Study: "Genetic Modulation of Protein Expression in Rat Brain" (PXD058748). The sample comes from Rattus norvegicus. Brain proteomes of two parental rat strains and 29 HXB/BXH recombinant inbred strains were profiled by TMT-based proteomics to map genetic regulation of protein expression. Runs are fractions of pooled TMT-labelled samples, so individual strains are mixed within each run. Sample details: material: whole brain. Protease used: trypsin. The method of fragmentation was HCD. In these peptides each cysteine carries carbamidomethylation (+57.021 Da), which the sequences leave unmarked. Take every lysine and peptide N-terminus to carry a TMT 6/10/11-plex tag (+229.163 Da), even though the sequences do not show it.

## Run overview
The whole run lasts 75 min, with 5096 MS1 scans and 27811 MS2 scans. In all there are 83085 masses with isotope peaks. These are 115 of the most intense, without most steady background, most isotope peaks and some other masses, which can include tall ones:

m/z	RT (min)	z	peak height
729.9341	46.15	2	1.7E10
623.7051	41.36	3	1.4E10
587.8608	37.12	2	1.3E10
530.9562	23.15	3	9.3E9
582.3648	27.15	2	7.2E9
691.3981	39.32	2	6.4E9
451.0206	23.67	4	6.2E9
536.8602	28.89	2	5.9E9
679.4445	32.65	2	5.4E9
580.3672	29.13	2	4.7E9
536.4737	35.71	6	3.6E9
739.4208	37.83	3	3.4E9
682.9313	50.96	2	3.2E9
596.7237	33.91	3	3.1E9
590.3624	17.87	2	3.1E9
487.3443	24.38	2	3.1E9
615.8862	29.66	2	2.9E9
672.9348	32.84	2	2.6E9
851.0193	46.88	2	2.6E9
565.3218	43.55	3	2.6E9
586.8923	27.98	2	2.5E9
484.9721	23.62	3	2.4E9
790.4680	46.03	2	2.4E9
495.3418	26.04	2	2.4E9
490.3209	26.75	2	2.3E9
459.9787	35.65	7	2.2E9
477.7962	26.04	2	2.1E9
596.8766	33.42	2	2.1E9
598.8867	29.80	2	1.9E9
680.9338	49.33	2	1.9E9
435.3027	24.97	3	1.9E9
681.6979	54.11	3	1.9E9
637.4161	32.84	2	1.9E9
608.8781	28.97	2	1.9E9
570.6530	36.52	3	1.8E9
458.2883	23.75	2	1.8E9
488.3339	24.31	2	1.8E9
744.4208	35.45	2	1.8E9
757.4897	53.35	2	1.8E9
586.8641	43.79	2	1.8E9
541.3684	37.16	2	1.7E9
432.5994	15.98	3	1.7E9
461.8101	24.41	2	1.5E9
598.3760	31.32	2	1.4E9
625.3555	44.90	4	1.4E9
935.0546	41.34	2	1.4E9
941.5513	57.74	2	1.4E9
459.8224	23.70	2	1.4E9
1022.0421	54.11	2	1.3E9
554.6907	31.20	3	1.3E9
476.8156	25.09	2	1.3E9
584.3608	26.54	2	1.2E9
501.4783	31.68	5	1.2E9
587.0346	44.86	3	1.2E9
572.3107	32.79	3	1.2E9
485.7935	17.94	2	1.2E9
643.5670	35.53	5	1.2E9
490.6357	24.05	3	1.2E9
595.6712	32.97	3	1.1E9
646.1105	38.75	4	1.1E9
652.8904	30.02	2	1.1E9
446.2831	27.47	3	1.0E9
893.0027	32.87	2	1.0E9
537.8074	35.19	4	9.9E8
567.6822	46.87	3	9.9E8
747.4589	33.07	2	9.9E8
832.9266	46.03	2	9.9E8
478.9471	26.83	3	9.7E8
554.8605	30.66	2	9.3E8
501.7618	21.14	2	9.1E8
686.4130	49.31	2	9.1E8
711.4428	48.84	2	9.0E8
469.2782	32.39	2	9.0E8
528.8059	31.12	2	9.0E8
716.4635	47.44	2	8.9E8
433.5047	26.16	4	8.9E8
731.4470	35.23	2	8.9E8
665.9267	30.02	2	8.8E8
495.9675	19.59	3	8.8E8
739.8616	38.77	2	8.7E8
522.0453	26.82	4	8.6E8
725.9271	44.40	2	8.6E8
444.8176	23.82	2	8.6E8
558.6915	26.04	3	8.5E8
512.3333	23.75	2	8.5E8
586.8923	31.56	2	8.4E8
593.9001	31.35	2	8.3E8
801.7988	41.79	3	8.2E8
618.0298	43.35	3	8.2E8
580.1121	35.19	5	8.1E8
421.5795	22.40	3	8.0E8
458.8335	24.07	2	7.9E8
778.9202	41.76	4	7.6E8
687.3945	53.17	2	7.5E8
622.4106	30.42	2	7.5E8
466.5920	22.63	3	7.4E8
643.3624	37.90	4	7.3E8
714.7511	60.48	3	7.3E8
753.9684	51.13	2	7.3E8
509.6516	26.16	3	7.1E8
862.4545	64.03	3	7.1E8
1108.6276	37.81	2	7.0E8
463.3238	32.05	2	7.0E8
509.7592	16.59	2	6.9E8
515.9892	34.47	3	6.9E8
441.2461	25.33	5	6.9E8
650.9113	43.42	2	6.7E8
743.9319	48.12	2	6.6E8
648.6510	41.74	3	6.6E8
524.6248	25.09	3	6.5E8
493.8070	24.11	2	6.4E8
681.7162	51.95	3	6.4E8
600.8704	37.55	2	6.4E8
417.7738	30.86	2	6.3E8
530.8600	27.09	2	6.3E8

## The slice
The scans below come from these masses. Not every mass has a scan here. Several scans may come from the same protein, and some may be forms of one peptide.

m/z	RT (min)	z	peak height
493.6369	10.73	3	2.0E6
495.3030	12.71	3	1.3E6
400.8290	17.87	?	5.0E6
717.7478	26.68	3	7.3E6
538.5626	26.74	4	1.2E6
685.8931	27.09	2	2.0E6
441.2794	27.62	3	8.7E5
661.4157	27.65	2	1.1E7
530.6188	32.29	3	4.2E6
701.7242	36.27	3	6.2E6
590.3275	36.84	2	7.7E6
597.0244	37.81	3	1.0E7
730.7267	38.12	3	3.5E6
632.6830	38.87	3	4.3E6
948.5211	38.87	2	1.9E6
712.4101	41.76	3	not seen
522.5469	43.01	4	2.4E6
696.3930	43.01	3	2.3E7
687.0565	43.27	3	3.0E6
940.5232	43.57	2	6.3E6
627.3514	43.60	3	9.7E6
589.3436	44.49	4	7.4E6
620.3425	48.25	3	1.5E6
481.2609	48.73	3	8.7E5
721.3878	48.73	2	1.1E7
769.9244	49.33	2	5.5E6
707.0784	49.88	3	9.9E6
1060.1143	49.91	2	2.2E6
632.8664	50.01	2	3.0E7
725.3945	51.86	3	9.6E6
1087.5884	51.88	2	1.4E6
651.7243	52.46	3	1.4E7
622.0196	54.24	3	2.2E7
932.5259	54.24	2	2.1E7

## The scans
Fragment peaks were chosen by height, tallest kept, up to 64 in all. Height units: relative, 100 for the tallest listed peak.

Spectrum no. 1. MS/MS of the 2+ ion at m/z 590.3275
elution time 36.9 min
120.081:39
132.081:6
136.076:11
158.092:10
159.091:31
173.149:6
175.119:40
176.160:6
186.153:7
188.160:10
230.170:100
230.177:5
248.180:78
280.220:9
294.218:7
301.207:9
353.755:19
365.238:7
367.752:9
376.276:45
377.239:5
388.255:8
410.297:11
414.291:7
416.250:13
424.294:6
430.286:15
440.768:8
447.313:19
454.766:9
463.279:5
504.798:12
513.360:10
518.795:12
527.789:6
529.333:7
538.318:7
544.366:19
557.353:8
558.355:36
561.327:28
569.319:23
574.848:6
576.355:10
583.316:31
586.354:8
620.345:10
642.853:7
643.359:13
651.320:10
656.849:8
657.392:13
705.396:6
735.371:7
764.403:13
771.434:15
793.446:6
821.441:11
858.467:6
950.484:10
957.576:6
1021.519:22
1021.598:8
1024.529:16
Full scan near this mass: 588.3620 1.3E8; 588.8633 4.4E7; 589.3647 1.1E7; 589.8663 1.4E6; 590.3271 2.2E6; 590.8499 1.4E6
Leading candidate: WLGANSFR (secure)
Peak assignments: imm F (120.081), y(1)-NH3 (158.092), imm W (159.091), y(1) (175.119), cleaved tag (230.170), a(1) (388.255), b(1) (416.250), b(2) (529.333), a(3) (558.355), b(3) (586.354), y(6) (651.320), b(4) (657.392), y(7) (764.403), b(5) (771.434), b(6) (858.467)

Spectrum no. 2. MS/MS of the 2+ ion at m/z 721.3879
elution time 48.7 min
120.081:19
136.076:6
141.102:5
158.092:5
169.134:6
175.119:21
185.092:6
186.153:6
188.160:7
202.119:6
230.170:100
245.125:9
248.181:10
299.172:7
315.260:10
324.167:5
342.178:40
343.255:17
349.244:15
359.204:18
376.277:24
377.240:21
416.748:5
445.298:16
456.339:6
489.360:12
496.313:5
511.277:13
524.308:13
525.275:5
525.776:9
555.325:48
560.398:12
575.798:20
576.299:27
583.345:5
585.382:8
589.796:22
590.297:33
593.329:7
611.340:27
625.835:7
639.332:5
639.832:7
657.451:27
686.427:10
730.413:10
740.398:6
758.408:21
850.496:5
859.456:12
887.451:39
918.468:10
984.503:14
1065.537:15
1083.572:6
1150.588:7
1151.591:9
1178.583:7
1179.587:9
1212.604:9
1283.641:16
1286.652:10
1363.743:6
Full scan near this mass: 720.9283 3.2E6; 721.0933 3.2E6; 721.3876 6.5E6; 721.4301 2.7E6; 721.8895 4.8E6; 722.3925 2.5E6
Leading candidate: FFSFEPVPSR (secure)
Peak assignments: imm F (120.081), y(1)-NH3 (158.092), y(1) (175.119), cleaved tag (230.170), y(2)-NH3 (245.125), y(3)-NH3 (342.178), a(1) (349.244), y(3) (359.204), b(1) (377.240), a(2) (496.313), b(2) (524.308), y(5) (555.325), a(3) (583.345), b(3)-H2O (593.329), b(3) (611.340), a(4) (730.413), b(4)-H2O (740.398), b(4) (758.408), a(5) (859.456), b(5) (887.451), y(8) (918.468), b(6) (984.503), y(9) (1065.537), b(7) (1083.572)

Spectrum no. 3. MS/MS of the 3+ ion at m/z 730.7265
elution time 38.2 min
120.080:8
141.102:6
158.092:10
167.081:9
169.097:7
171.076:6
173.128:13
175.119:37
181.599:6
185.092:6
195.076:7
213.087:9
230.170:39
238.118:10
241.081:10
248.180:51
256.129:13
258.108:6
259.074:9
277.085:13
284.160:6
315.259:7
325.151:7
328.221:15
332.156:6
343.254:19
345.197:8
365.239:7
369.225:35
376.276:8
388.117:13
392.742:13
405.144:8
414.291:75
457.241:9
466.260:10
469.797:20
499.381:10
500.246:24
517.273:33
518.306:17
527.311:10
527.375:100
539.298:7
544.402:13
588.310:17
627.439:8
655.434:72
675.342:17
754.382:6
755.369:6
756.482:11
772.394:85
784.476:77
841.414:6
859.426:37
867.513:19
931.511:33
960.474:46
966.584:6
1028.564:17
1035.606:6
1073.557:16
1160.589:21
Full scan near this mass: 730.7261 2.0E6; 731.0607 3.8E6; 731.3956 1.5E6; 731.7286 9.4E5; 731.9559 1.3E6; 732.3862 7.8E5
Leading candidate: LAIQEM(ox)VSLTSPSAPASSR (secure)
Peak assignments: internal-AP-CO (141.102), y(1)-NH3 (158.092), internal-SP-H2O (167.081), internal-AP (169.097), y(1) (175.119), internal-SP (185.092), cleaved tag (230.170), internal-PSA-H2O (238.118), internal-PSA (256.129), internal-QE (258.108), internal-EM(ox)-H2O (259.074), internal-EM(ox) (277.085), a(1) (315.259), y(3)-NH3 (332.156), b(1) (343.254), internal-QEM(ox) (405.144), b(2) (414.291), a(3) (499.381), y(5)-NH3 (500.246), y(5) (517.273), b(3) (527.375), y(6) (588.310), a(4) (627.439), b(4) (655.434), y(7) (675.342), y(8)-H2O (754.382), y(8)-NH3 (755.369), a(5) (756.482), y(8) (772.394), b(5) (784.476), y(9)-H2O (841.414), y(9) (859.426), b(6)-CH4SO (867.513), b(6) (931.511), y(10) (960.474), b(7)-CH4SO (966.584), y(11) (1073.557), y(12) (1160.589)

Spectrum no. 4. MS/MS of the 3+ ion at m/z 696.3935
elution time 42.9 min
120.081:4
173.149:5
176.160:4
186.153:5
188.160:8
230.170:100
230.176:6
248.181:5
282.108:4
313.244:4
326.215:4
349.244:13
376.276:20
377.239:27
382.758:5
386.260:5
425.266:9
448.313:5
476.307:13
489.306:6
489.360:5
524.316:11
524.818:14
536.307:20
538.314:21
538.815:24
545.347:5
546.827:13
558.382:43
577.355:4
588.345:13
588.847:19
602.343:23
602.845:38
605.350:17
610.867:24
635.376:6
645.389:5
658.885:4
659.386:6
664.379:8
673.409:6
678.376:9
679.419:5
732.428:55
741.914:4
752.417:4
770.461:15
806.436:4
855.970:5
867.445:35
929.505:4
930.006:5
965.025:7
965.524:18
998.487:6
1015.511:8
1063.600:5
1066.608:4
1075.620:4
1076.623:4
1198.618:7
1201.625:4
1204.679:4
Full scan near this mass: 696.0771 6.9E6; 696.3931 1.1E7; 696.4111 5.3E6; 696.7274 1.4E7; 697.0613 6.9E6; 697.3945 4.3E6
Leading candidate: FVEFDMKPVCK (secure)
Peak assignments: imm F (120.081), cleaved tag (230.170), a(1) (349.244), y(1) (376.276), b(1) (377.239), a(2) (448.313), b(2) (476.307), y(2) (536.307), y(5) 2+ (545.347), a(3) (577.355), b(3) (605.350), y(6) 2+ (610.867), y(3) (635.376), b(7) 2+ (678.376), y(4) (732.428), y(8) 2+ (741.914), b(4) (752.417), y(9) 2+ (806.436), y(10) 2+ (855.970), b(5) (867.445), b(6) (998.487)

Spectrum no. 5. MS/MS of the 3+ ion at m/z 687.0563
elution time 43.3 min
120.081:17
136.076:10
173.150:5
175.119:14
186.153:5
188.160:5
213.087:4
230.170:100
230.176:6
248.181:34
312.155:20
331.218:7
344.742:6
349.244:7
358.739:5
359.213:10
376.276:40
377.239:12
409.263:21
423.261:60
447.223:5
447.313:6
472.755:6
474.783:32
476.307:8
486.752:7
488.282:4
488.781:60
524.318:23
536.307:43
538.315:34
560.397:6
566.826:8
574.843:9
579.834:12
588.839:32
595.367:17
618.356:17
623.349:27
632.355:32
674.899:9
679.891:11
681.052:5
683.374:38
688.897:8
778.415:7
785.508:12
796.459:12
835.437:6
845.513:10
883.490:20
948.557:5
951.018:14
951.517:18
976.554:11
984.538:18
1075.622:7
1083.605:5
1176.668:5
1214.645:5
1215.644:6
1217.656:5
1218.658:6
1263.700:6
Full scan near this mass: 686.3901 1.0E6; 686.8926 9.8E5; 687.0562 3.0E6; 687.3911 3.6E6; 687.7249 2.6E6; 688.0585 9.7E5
Leading candidate: EKEMVTSLFCK (secure)
Peak assignments: imm F (120.081), cleaved tag (230.170), a(1) (331.218), b(2) 2+ (358.739), b(1) (359.213), y(1) (376.276), b(3) 2+ (423.261), b(4) 2+ (488.781), y(2) (536.307), b(5) 2+ (538.315), b(6)-H2O 2+ (579.834), b(6) 2+ (588.839), b(7)-H2O 2+ (623.349), b(7) 2+ (632.355), b(8)-H2O 2+ (679.891), precursor-H2O 3+ (681.052), y(3) (683.374), b(8) 2+ (688.897), y(4) (796.459), b(3) (845.513), y(5) (883.490), a(4) (948.557), b(4) (976.554), y(6) (984.538), b(5) (1075.622), y(7) (1083.605), b(6) (1176.668), y(8) (1214.645), y(8) isotope (1215.644), b(7) (1263.700)

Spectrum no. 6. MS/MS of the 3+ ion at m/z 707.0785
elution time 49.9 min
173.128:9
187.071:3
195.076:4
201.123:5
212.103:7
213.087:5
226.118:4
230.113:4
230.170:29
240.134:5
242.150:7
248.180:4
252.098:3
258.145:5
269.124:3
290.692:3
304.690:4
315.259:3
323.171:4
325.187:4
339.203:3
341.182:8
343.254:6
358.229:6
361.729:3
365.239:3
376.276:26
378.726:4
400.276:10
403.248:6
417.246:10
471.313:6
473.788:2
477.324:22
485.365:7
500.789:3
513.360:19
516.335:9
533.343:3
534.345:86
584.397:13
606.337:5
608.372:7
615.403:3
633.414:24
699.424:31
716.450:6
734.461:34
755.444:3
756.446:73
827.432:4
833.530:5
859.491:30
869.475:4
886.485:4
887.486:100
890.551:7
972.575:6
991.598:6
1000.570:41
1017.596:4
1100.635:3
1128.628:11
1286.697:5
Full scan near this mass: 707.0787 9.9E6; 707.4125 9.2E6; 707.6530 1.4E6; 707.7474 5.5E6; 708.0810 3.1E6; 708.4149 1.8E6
Leading candidate: LGIADGMLQTGVTVGTK (secure)
Peak assignments: internal-VT-CO (173.128), internal-AD (187.071), internal-VT (201.123), internal-QT-H2O (212.103), internal-QT (230.113), cleaved tag (230.170), internal-TGV-H2O (240.134), internal-LQ (242.150), internal-TGV (258.145), a(1) (315.259), b(1) (343.254), y(1) (376.276), b(2) (400.276), y(2) (477.324), a(3) (485.365), b(3) (513.360), y(3)-H2O (516.335), y(3) (534.345), b(4) (584.397), y(4)-H2O (615.403), y(4) (633.414), b(5) (699.424), y(5)-H2O (716.450), y(5) (734.461), b(6) (756.446), y(6) (833.530), a(7) (859.491), b(7)-H2O (869.475), b(7) (887.486), y(7) (890.551), a(8) (972.575), y(8) (991.598), b(8) (1000.570), a(9) (1100.635), b(9) (1128.628), b(11) (1286.697)

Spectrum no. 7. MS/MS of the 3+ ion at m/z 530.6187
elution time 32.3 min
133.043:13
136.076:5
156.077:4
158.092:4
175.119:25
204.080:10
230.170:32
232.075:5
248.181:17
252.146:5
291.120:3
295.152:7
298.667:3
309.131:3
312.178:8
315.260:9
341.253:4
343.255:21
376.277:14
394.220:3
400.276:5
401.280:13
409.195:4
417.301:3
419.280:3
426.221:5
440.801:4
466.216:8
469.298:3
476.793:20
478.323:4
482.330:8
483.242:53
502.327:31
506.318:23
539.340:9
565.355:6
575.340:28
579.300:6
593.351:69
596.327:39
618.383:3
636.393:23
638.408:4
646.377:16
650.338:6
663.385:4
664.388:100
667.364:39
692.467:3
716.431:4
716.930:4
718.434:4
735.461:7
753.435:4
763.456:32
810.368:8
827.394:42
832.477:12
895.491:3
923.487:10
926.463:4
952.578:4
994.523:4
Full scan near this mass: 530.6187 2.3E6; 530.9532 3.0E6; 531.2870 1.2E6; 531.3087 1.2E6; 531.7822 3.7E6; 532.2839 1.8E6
Leading candidate: LYSAVCALGNHR (secure)
Peak assignments: imm C(cam) (133.043), imm Y (136.076), y(1)-NH3 (158.092), y(1) (175.119), internal-CA-CO (204.080), cleaved tag (230.170), internal-CA (232.075), y(2)-NH3 (295.152), y(5) 2+ (298.667), internal-GNH (309.131), y(2) (312.178), a(1) (315.260), b(1) (343.255), y(3)-NH3 (409.195), y(3) (426.221), y(4)-NH3 (466.216), a(2) (478.323), y(4) (483.242), b(2) (506.318), a(3) (565.355), b(3)-H2O (575.340), y(5)-NH3 (579.300), b(3) (593.351), y(5) (596.327), a(4) (636.393), b(4)-H2O (646.377), y(6)-NH3 (650.338), b(4) (664.388), y(6) (667.364), a(5) (735.461), b(5) (763.456), y(7)-NH3 (810.368), y(7) (827.394), a(6) (895.491), b(6) (923.487), y(8) (926.463), b(7) (994.523)

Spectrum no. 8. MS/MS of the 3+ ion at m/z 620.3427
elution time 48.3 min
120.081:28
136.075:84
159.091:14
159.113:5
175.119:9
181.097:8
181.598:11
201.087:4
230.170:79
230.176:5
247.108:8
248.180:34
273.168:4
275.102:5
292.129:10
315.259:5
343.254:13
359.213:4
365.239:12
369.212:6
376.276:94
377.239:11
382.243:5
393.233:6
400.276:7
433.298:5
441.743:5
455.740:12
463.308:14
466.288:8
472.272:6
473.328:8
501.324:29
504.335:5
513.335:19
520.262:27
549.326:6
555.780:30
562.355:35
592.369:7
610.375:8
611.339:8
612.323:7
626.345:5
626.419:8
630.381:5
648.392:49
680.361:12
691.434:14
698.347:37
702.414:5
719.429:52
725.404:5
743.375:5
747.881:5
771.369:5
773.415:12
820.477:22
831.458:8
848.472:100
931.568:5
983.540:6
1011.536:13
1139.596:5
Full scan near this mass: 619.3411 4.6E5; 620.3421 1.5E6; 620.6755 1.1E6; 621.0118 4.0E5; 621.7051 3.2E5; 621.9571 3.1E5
Leading candidate: LGTFAEYQASWK (secure)
Peak assignments: imm F (120.081), imm Y (136.075), imm W (159.091), internal-AE (201.087), cleaved tag (230.170), y(2)-NH3 2+ (273.168), internal-YQ (292.129), a(1) (315.259), b(1) (343.254), y(1) (376.276), b(2) (400.276), a(3) (473.328), b(3) (501.324), y(2) (562.355), b(4)-H2O (630.381), b(4) (648.392), a(5) (691.434), y(4)-H2O (702.414), b(5) (719.429), a(6) (820.477), y(5)-NH3 (831.458), b(6) (848.472), a(7) (983.540), b(7) (1011.536), b(8) (1139.596)

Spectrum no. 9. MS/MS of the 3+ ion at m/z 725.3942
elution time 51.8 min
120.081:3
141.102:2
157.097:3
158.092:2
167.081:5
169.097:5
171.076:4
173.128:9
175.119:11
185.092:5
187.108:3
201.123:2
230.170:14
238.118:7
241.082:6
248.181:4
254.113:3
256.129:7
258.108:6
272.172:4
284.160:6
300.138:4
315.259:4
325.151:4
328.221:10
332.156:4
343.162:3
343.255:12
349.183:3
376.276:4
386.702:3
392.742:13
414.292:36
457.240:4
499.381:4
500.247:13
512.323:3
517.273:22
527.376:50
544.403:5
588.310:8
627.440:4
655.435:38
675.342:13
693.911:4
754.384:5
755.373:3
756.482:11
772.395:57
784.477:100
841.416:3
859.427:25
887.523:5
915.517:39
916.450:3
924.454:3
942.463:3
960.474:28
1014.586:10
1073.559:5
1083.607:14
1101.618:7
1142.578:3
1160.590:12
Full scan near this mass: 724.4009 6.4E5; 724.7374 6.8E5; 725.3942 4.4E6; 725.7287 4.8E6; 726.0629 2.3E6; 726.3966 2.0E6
Against scan 3, this peptide measures about 16.00 Da lighter. Recurring here: that scan's y(5), y(6), y(7), y(8), y(9), y(10), y(11) and y(12). Moved by the same mass: that scan's b(6) to 915.517.
Leading candidate: LAIQEMVSLTSPSAPASSR (secure)
Peak assignments: internal-AP-CO (141.102), internal-SP-CO (157.097), y(1)-NH3 (158.092), internal-SP-H2O (167.081), internal-AP (169.097), internal-SL-CO (173.128), y(1) (175.119), internal-SP (185.092), internal-VS (187.108), internal-SL (201.123), cleaved tag (230.170), internal-PSA-H2O (238.118), internal-PSA (256.129), internal-QE (258.108), a(1) (315.259), y(3)-NH3 (332.156), internal-SPSA (343.162), b(1) (343.255), y(3) (349.183), y(8) 2+ (386.702), b(2) (414.292), a(3) (499.381), y(5)-NH3 (500.247), y(5) (517.273), b(3) (527.376), y(6) (588.310), a(4) (627.440), b(4) (655.435), y(7) (675.342), y(8)-H2O (754.384), y(8)-NH3 (755.373), a(5) (756.482), y(8) (772.395), b(5) (784.477), y(9)-H2O (841.416), y(9) (859.427), a(6) (887.523), b(6) (915.517), y(10)-H2O (942.463), y(10) (960.474), b(7) (1014.586), y(11) (1073.559), b(8)-H2O (1083.607), b(8) (1101.618), y(12)-H2O (1142.578), y(12) (1160.590)

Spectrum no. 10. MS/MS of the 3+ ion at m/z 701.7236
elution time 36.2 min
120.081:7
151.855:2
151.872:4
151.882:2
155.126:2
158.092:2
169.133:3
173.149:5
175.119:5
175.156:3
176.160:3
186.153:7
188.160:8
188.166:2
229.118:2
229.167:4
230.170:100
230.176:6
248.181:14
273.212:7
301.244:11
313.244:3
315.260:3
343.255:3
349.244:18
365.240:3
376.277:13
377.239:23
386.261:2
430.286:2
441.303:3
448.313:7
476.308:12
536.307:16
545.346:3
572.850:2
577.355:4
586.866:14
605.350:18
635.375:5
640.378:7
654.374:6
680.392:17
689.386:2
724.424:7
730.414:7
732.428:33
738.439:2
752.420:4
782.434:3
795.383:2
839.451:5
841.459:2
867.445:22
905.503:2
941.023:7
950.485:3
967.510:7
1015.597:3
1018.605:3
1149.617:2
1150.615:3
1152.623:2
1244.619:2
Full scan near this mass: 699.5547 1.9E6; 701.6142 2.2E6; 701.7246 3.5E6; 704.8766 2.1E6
Relative to scan 4, this peptide measures about 15.99 Da heavier. Shared peaks include that scan's b(3), b(4), b(5), y(1), y(2), y(3), y(4) and y(5) 2+.
Leading candidate: FVEFDM(ox)KPVCK (secure)
Peak assignments: imm F (120.081), cleaved tag (230.170), a(1) (349.244), y(1) (376.277), b(1) (377.239), a(2) (448.313), b(2) (476.308), y(2) (536.307), y(5) 2+ (545.346), a(3) (577.355), b(3) (605.350), y(3) (635.375), precursor-CH4SO 3+ (680.392), a(4) (724.424), y(4) (732.428), b(4) (752.420), a(5) (839.451), b(5) (867.445), b(6)-CH4SO (950.485)

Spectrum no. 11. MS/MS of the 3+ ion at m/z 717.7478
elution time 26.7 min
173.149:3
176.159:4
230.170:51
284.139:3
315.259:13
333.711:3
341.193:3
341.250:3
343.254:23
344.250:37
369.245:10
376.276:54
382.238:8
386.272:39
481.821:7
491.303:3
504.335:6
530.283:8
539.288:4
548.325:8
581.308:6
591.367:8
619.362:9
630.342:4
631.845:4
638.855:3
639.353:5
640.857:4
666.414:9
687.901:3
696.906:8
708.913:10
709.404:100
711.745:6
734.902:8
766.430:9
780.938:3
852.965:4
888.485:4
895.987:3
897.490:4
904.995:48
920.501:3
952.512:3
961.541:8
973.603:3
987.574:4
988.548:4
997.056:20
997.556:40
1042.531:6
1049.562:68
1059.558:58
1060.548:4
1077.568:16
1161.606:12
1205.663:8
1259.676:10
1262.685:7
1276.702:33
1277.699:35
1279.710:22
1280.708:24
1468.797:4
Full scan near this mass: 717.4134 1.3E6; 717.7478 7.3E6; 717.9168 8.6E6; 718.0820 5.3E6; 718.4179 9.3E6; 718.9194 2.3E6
Leading candidate: LPSRPPLPGSGGSQSGAK (probable)
Peak assignments: cleaved tag (230.170), a(1) (315.259), b(4)-NH3 2+ (333.711), internal-PSR (341.193), b(1) (343.254), y(1) (376.276), b(5)-NH3 2+ (382.238), y(3) (504.335), y(11) 2+ (581.308), y(4) (591.367), b(4)-NH3 (666.414), precursor-H2O 3+ (711.745), y(14) 2+ (734.902), b(14) 2+ (780.938), b(16) 2+ (852.965), b(17) 2+ (888.485), y(17)-H2O 2+ (895.987), y(17) 2+ (904.995), y(8) (920.501), b(7)-NH3 (973.603), y(11) (1161.606), y(14) (1468.797)

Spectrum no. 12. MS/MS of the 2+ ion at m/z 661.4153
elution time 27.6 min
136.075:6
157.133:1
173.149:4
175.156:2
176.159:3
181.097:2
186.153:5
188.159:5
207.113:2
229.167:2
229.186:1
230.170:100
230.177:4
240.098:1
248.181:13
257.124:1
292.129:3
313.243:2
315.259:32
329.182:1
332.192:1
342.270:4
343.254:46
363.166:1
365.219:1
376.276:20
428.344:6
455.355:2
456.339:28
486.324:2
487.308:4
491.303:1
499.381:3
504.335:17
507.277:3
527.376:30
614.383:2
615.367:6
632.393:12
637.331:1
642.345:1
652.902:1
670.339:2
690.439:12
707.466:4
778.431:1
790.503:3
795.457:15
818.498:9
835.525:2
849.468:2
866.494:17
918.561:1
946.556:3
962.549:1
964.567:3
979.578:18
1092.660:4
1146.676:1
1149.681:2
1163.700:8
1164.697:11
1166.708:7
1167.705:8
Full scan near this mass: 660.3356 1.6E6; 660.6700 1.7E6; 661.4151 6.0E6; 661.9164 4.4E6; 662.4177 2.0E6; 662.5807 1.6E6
Leading candidate: IIAYQQK (secure)
Peak assignments: imm Y (136.075), cleaved tag (230.170), internal-QQ (257.124), internal-YQ (292.129), a(1) (315.259), b(1) (343.254), internal-AYQ (363.166), y(1) (376.276), a(2) (428.344), b(2) (456.339), y(2)-H2O (486.324), y(2)-NH3 (487.308), a(3) (499.381), y(2) (504.335), b(3) (527.376), y(3)-H2O (614.383), y(3)-NH3 (615.367), y(3) (632.393), precursor-NH3 2+ (652.902), b(4) (690.439), y(4)-NH3 (778.431), a(5) (790.503), y(4) (795.457), b(5) (818.498), y(5)-NH3 (849.468), y(5) (866.494), a(6) (918.561), b(6) (946.556), y(6)-NH3 (962.549), y(6) (979.578)

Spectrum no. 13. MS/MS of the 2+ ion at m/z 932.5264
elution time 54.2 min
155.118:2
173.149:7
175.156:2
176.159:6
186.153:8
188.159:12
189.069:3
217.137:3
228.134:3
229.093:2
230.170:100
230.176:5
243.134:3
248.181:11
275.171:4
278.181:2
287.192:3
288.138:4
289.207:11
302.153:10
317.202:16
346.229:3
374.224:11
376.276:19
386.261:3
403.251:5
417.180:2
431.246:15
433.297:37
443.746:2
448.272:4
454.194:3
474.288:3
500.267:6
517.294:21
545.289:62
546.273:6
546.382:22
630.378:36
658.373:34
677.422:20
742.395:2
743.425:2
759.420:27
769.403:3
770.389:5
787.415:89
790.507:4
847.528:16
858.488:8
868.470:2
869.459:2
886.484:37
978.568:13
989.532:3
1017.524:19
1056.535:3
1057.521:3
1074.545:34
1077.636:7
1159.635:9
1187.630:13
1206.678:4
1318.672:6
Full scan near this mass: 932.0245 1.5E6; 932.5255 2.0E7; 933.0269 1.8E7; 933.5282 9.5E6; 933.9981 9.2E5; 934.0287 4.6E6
Leading candidate: SGGNLEVMGLMLGK (secure)
Peak assignments: internal-MG (189.069), internal-NL (228.134), internal-GGN (229.093), cleaved tag (230.170), internal-LE (243.134), internal-VMG (288.138), a(1) (289.207), internal-MGL (302.153), b(1) (317.202), a(2) (346.229), b(2) (374.224), y(1) (376.276), a(3) (403.251), internal-EVMG (417.180), b(3) (431.246), y(2) (433.297), a(4) (517.294), b(4) (545.289), y(3) (546.382), a(5) (630.378), b(5) (658.373), y(4) (677.422), a(6) (759.420), b(6)-H2O (769.403), b(6)-NH3 (770.389), b(6) (787.415), y(5) (790.507), y(6) (847.528), a(7) (858.488), b(7)-H2O (868.470), b(7)-NH3 (869.459), b(7) (886.484), y(7) (978.568), a(8) (989.532), b(8) (1017.524), b(9)-H2O (1056.535), b(9)-NH3 (1057.521), b(9) (1074.545), y(8) (1077.636), a(10) (1159.635), b(10) (1187.630), y(9) (1206.678), b(11) (1318.672)

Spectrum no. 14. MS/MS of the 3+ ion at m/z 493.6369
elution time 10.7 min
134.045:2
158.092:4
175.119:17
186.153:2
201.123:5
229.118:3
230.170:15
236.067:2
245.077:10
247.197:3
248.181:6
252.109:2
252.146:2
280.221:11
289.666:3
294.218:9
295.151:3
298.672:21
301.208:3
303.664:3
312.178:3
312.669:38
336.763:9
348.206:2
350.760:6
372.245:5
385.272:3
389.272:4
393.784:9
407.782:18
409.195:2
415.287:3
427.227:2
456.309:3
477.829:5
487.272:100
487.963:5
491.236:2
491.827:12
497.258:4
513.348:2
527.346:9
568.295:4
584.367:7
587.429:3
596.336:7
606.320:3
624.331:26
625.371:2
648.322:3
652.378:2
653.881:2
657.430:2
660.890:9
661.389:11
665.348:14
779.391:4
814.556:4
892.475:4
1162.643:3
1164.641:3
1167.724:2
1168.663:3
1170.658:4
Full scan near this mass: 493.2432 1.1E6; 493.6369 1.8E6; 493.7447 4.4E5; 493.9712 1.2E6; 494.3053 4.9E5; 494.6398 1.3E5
Leading candidate: KLNPAANHR (secure)
Peak assignments: y(1)-NH3 (158.092), y(1) (175.119), cleaved tag (230.170), b(1) 2+ (294.218), y(2)-NH3 (295.151), y(2) (312.178), b(2) 2+ (350.760), b(3) 2+ (407.782), y(3)-NH3 (409.195), b(4) 2+ (456.309), precursor-NH3 3+ (487.963), internal-PAANH (491.236), b(5) 2+ (491.827), y(4) (497.258), b(6) 2+ (527.346), y(5) (568.295), b(7) 2+ (584.367), b(1) (587.429), y(6)-NH3 (648.322), y(6) (665.348), y(7) (779.391), b(3) (814.556), y(8) (892.475), b(7) (1167.724)

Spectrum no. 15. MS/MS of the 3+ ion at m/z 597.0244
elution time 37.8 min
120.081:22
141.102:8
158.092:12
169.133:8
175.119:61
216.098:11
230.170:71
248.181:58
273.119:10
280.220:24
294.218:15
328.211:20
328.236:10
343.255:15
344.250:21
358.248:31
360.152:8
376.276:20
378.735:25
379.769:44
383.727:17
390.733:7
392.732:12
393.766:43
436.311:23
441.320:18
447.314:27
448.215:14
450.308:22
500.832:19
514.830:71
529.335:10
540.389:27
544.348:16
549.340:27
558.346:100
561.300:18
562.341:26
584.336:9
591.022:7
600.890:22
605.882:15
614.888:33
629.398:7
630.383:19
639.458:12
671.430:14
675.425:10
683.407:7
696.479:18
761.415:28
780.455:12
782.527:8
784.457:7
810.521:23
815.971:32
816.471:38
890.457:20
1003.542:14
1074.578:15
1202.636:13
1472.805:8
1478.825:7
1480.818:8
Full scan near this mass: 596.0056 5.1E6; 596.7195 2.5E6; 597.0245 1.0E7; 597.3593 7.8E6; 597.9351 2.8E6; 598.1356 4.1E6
Leading candidate: KQALESILASDR (secure)
Peak assignments: y(1)-NH3 (158.092), y(1) (175.119), y(4)-NH3 2+ (216.098), cleaved tag (230.170), y(2)-NH3 (273.119), b(1) 2+ (294.218), b(2) 2+ (358.248), y(3)-NH3 (360.152), b(3) 2+ (393.766), y(4) (448.215), b(4) 2+ (450.308), b(5) 2+ (514.830), b(6)-H2O 2+ (549.340), b(6) 2+ (558.346), y(5) (561.300), precursor-H2O 3+ (591.022), b(7)-H2O 2+ (605.882), b(7) 2+ (614.888), b(8) 2+ (671.430), y(7) (761.415), y(8) (890.457), y(9) (1003.542), y(10) (1074.578), y(11) (1202.636)

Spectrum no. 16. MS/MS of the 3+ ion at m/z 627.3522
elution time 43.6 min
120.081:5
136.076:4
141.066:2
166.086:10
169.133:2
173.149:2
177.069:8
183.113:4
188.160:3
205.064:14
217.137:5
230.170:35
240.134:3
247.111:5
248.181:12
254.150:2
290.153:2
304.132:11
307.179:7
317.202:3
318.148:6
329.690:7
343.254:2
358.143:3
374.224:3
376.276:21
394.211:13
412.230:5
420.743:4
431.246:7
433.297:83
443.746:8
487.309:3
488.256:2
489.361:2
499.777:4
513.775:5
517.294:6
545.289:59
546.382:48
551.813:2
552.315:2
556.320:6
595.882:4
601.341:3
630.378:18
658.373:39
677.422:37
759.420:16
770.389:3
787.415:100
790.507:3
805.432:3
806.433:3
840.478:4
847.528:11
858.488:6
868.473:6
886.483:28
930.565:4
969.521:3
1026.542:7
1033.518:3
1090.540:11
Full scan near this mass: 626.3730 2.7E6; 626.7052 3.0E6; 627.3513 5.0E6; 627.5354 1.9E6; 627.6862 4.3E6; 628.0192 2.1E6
Compared with scan 13, the neutral mass is about 16.00 Da heavier. Recurring here: that scan's b(6), b(7), y(1), y(2), y(3), y(4), y(5) and y(6). Moved by the same mass: scan 13's b(8) to 1033.518, b(9) to 1090.540.
Leading candidate: SGGNLEVM(ox)GLMLGK (secure)
Peak assignments: internal-M(ox)G-CO (177.069), internal-M(ox)G (205.064), cleaved tag (230.170), internal-VM(ox) (247.111), internal-VM(ox)G (304.132), b(1) (317.202), internal-M(ox)GL (318.148), b(2) (374.224), y(1) (376.276), b(3) (431.246), y(2) (433.297), a(4) (517.294), b(4) (545.289), y(3) (546.382), a(5) (630.378), b(5) (658.373), y(4) (677.422), a(6) (759.420), b(6)-NH3 (770.389), b(6) (787.415), y(5) (790.507), y(6) (847.528), a(7) (858.488), b(7)-H2O (868.473), b(7) (886.483), y(7)-CH4SO (930.565), b(8)-CH4SO (969.521), b(9)-CH4SO (1026.542), b(8) (1033.518), b(9) (1090.540)

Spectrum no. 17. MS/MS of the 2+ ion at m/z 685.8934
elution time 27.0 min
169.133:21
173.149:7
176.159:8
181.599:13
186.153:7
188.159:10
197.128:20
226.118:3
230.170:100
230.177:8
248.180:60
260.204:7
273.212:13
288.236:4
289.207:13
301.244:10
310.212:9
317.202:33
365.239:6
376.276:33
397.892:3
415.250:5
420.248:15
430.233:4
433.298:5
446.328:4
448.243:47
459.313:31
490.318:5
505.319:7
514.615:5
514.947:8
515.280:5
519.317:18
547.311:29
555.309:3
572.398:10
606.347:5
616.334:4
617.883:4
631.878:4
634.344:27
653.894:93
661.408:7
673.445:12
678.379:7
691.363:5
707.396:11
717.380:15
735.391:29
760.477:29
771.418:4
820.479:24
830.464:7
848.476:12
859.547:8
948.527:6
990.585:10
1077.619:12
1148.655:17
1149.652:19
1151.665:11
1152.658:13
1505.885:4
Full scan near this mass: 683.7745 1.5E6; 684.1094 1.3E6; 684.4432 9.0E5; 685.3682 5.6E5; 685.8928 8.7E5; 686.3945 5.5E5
Leading candidate: SMVSTIM(ox)K (probable)
Peak assignments: cleaved tag (230.170), a(1) (289.207), b(1) (317.202), y(1) (376.276), a(2) (420.248), b(2)-H2O (430.233), b(2) (448.243), y(2)-CH4SO (459.313), a(3) (519.317), b(3) (547.311), y(3)-CH4SO (572.398), a(4) (606.347), b(4)-H2O (616.334), b(4) (634.344), precursor-CH4SO 2+ (653.894), y(4)-CH4SO (673.445), a(5) (707.396), b(5)-H2O (717.380), b(5) (735.391), y(5)-CH4SO (760.477), a(6) (820.479), b(6)-H2O (830.464), b(6) (848.476), y(6)-CH4SO (859.547), y(7)-CH4SO (990.585)

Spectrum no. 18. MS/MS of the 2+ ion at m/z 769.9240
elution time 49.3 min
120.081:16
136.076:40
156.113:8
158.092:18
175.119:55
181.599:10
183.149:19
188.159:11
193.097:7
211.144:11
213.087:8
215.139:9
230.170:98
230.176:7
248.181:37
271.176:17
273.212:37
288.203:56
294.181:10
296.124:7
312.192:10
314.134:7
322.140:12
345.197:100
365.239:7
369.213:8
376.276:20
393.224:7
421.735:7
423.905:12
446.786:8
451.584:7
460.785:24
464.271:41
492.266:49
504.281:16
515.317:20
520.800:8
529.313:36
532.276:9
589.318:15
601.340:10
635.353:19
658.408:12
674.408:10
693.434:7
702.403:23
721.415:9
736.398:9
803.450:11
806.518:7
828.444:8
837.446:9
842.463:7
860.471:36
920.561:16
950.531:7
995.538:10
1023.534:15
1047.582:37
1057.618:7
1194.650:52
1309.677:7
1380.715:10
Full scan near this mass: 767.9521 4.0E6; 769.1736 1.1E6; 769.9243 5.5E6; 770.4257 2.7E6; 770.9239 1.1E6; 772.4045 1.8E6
Leading candidate: DFPLTGYVELR (secure)
Peak assignments: imm F (120.081), imm Y (136.076), y(1)-NH3 (158.092), y(1) (175.119), internal-PL-CO (183.149), internal-PL (211.144), internal-LT (215.139), cleaved tag (230.170), y(2)-NH3 (271.176), y(2) (288.203), internal-PLT-H2O (294.181), internal-PLT (312.192), internal-TGY (322.140), b(1) (345.197), internal-PLTG (369.213), a(2) (464.271), b(2) (492.266), internal-PLTGY (532.276), b(3) (589.318), a(4) (674.408), b(4) (702.403), y(6) (736.398), b(5) (803.450), y(7) (837.446), b(6)-H2O (842.463), b(6) (860.471), y(8) (950.531), a(7) (995.538), b(7) (1023.534), y(9) (1047.582), y(10) (1194.650)

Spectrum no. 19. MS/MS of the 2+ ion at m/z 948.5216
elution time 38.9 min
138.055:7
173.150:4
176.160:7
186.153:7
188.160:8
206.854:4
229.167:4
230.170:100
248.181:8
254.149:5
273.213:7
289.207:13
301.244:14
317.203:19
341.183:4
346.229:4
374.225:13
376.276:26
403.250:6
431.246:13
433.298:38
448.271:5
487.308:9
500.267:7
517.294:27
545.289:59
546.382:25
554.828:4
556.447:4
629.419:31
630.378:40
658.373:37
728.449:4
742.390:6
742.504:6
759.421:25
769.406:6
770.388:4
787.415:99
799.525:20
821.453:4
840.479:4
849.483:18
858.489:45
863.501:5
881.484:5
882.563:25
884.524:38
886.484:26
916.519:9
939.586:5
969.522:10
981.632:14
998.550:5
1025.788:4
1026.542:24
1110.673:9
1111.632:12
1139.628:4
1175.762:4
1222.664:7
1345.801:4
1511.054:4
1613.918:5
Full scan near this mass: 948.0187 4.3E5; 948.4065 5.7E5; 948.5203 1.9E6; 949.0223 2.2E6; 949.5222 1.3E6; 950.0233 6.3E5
Relative to scan 16, the neutral mass is about 15.99 Da heavier. Shared peaks include scan 16's b(3), b(4), b(5), b(6), b(7), y(1), y(2) and y(3).
Leading candidate: SGGNLEVM(ox)GLM(ox)LGK (secure)
Peak assignments: cleaved tag (230.170), a(1) (289.207), b(1) (317.203), a(2) (346.229), b(2) (374.225), y(1) (376.276), a(3) (403.250), b(3) (431.246), y(2) (433.298), a(4) (517.294), b(4) (545.289), y(3) (546.382), y(4)-CH4SO (629.419), a(5) (630.378), b(5) (658.373), y(5)-CH4SO (742.504), a(6) (759.421), b(6)-H2O (769.406), b(6)-NH3 (770.388), b(6) (787.415), y(6)-CH4SO (799.525), a(7) (858.489), b(7) (886.484), precursor-CH4SO 2+ (916.519), b(8)-CH4SO (969.522), b(9)-CH4SO (1026.542), b(10)-CH4SO (1139.628)

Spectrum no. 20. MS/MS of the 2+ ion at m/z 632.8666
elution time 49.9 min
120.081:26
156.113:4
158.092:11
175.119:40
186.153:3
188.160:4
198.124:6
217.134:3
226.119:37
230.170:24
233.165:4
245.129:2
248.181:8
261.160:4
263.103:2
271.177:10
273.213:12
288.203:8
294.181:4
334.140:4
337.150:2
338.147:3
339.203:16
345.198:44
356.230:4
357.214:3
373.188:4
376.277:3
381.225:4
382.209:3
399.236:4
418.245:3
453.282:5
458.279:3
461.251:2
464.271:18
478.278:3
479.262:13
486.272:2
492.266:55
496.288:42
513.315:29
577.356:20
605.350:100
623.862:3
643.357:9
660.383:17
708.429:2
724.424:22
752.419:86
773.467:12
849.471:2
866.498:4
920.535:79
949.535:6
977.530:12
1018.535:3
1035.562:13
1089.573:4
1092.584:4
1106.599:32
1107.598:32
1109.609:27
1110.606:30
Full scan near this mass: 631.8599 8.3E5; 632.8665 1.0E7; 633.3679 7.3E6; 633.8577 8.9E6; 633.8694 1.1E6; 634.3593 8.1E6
Leading candidate: DFLFPQLR (secure)
Peak assignments: imm F (120.081), y(1)-NH3 (158.092), y(1) (175.119), internal-PQ-CO (198.124), internal-FP-CO (217.134), internal-PQ (226.119), cleaved tag (230.170), internal-FL-CO (233.165), internal-FP (245.129), internal-FL (261.160), y(2)-NH3 (271.177), y(2) (288.203), internal-PQL (339.203), b(1) (345.198), internal-FPQ (373.188), y(3)-NH3 (399.236), a(2) (464.271), internal-LFPQ (486.272), b(2) (492.266), y(4)-NH3 (496.288), y(4) (513.315), a(3) (577.356), b(3) (605.350), precursor-H2O 2+ (623.862), y(5)-NH3 (643.357), y(5) (660.383), a(4) (724.424), b(4) (752.419), y(6) (773.467), b(5) (849.471), y(7) (920.535), a(6) (949.535), b(6) (977.530)

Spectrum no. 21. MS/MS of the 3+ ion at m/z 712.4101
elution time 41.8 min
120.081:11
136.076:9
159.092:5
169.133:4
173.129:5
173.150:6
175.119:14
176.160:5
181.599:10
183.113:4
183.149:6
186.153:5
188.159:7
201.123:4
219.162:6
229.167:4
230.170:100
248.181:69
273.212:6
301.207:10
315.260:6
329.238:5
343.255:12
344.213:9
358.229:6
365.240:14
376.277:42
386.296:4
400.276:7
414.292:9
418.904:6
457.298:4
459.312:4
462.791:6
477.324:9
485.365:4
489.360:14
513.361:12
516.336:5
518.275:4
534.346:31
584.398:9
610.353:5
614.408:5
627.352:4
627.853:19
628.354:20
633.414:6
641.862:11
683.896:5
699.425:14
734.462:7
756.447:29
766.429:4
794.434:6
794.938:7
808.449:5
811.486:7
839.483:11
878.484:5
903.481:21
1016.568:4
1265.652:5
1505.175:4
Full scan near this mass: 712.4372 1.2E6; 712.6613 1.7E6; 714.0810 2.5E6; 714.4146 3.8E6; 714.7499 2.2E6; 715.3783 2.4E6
Against scan 6, the neutral mass is about 15.99 Da heavier. Shared peaks include that scan's b(4), b(5), b(6), y(1), y(2), y(3), y(4) and y(5). Shifted by that mass: that scan's b(7) to 903.481, b(8) to 1016.568.
Leading candidate: LGIADGM(ox)LQTGVTVGTK (secure)
Peak assignments: cleaved tag (230.170), a(1) (315.260), b(1) (343.255), y(1) (376.277), b(2) (400.276), y(2)-H2O (459.312), y(2) (477.324), a(3) (485.365), b(3) (513.361), y(3)-H2O (516.336), y(3) (534.346), b(4) (584.398), y(4) (633.414), b(5) (699.425), y(5) (734.462), b(6) (756.447), b(7)-CH4SO (839.483), b(7) (903.481), b(8) (1016.568)

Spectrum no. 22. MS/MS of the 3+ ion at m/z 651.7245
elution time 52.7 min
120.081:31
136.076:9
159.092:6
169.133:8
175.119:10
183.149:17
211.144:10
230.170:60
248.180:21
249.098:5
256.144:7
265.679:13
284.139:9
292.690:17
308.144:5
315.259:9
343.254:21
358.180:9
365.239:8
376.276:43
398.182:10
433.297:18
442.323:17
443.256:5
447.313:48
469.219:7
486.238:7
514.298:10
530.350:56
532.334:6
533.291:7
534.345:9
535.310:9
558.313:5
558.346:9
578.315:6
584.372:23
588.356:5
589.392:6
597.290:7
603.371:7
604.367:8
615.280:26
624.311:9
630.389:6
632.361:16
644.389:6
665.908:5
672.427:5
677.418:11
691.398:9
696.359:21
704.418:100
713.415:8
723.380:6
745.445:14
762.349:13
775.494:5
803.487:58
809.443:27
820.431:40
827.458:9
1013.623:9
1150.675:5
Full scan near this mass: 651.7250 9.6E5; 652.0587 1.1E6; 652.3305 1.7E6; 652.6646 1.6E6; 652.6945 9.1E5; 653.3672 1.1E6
Leading candidate: LVFDVPLLNEHAK (secure)
Peak assignments: imm F (120.081), internal-PL-CO (183.149), internal-PL (211.144), cleaved tag (230.170), y(3) 2+ (292.690), a(1) (315.259), b(1) (343.254), y(1) (376.276), b(2) (442.323), y(2) (447.313), y(3) (584.372), b(3) (589.392), b(4) (704.418), y(4) (713.415), a(5) (775.494), b(5) (803.487), y(5)-H2O (809.443), y(5) (827.458), b(7) (1013.623), y(8) (1150.675)

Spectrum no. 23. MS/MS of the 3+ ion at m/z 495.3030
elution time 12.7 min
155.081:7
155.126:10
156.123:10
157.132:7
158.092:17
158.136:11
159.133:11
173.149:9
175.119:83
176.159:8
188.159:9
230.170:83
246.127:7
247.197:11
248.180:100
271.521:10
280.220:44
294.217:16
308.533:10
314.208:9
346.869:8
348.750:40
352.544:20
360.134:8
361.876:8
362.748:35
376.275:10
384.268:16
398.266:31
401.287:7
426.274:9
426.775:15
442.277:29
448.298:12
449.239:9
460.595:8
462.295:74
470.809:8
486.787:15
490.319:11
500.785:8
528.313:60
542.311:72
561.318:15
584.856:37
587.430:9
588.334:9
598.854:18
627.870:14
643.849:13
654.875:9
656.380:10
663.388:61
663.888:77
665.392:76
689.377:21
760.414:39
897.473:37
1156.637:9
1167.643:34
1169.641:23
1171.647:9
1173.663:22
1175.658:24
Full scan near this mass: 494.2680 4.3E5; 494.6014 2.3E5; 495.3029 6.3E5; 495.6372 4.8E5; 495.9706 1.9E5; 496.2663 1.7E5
Leading candidate: KHAQCLLR (secure)
Peak assignments: y(1)-NH3 (158.092), y(1) (175.119), cleaved tag (230.170), b(1) 2+ (294.217), internal-AQC (360.134), b(2) 2+ (362.748), b(3) 2+ (398.266), y(3) (401.287), y(7) 2+ (449.239), b(4) 2+ (462.295), b(5) 2+ (542.311), y(4) (561.318), b(1) (587.430), b(6) 2+ (598.854), y(5) (689.377), y(6) (760.414), y(7) (897.473)

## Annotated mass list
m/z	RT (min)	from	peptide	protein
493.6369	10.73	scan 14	KLNPAANHR	Gde1
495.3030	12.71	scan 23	KHAQCLLR	Birc6
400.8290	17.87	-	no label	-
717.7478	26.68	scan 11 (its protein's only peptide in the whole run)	LPSRPPLPGSGGSQSGAK	Ppme1 (rests on one peptide)
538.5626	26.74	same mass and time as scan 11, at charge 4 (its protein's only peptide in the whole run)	LPSRPPLPGSGGSQSGAK	Ppme1 (rests on one peptide)
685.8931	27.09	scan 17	SMVSTIM(ox)K	Birc6
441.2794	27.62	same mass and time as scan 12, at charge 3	IIAYQQK	Ryr2
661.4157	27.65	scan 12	IIAYQQK	Ryr2
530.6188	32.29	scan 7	LYSAVCALGNHR	Ryr2
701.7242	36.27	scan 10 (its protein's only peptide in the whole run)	FVEFDM(ox)KPVCK	Lims1 (rests on one peptide)
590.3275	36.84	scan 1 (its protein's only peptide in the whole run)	WLGANSFR	Gusb (rests on one peptide)
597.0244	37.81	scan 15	KQALESILASDR	Rab3gap2
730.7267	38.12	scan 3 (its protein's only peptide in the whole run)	LAIQEM(ox)VSLTSPSAPASSR	Ppfia3 (rests on one peptide)
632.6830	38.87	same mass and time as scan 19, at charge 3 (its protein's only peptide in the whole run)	SGGNLEVM(ox)GLM(ox)LGK	Cops5 (rests on one peptide)
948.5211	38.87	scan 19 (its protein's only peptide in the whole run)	SGGNLEVM(ox)GLM(ox)LGK	Cops5 (rests on one peptide)
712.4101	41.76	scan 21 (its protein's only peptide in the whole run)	LGIADGM(ox)LQTGVTVGTK	Rtn4ip1 (rests on one peptide)
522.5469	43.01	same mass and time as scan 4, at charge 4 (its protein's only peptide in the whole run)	FVEFDMKPVCK	Lims1 (rests on one peptide)
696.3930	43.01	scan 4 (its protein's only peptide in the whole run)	FVEFDMKPVCK	Lims1 (rests on one peptide)
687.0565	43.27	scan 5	EKEMVTSLFCK	Ryr2
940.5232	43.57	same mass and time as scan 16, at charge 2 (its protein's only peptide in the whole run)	SGGNLEVM(ox)GLMLGK	Cops5 (rests on one peptide)
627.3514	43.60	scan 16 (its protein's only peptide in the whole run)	SGGNLEVM(ox)GLMLGK	Cops5 (rests on one peptide)
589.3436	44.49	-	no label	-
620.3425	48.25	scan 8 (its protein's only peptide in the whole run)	LGTFAEYQASWK	Shroom2 (rests on one peptide)
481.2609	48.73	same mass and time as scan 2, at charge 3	FFSFEPVPSR	Gde1
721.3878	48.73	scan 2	FFSFEPVPSR	Gde1
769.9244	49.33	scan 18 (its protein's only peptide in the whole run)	DFPLTGYVELR	Ndufs3 (rests on one peptide)
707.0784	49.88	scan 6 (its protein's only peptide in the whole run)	LGIADGMLQTGVTVGTK	Rtn4ip1 (rests on one peptide)
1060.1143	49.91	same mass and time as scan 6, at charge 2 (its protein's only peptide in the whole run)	LGIADGMLQTGVTVGTK	Rtn4ip1 (rests on one peptide)
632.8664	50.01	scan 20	DFLFPQLR	Rab3gap2
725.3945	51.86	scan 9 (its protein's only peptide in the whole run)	LAIQEMVSLTSPSAPASSR	Ppfia3 (rests on one peptide)
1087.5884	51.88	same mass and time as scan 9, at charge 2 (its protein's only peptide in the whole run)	LAIQEMVSLTSPSAPASSR	Ppfia3 (rests on one peptide)
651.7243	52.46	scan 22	LVFDVPLLNEHAK	Ryr2
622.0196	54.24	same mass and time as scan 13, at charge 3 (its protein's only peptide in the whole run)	SGGNLEVMGLMLGK	Cops5 (rests on one peptide)
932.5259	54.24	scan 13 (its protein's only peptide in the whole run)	SGGNLEVMGLMLGK	Cops5 (rests on one peptide)

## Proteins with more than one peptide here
- Scans 2 and 14: 2 peptides of Glycerophosphodiester phosphodiesterase 1 (Gde1, Q9JL55). These scans cover residues 44-53 and 136-144 of its 331 residues.
- Scans 5, 7, 12 and 22: 4 peptides of Ryanodine receptor 2 (Ryr2, B0LPN4). These scans cover residues 1654-1665, 2584-2596, 2992-3002 and 4471-4477 of its 4955 residues.
- Scans 15 and 20: 2 peptides of Rab3 GTPase-activating protein non-catalytic subunit (Rab3gap2, Q5U1Z0). These scans cover residues 19-26 and 590-601 of its 1386 residues.
- Scans 17 and 23: 2 peptides of Dual E2 ubiquitin-conjugating enzyme/E3 ubiquitin-protein ligase BIRC6 (Birc6, A0A0G2JZ53). These scans cover residues 3214-3221 and 4270-4277 of its 4949 residues.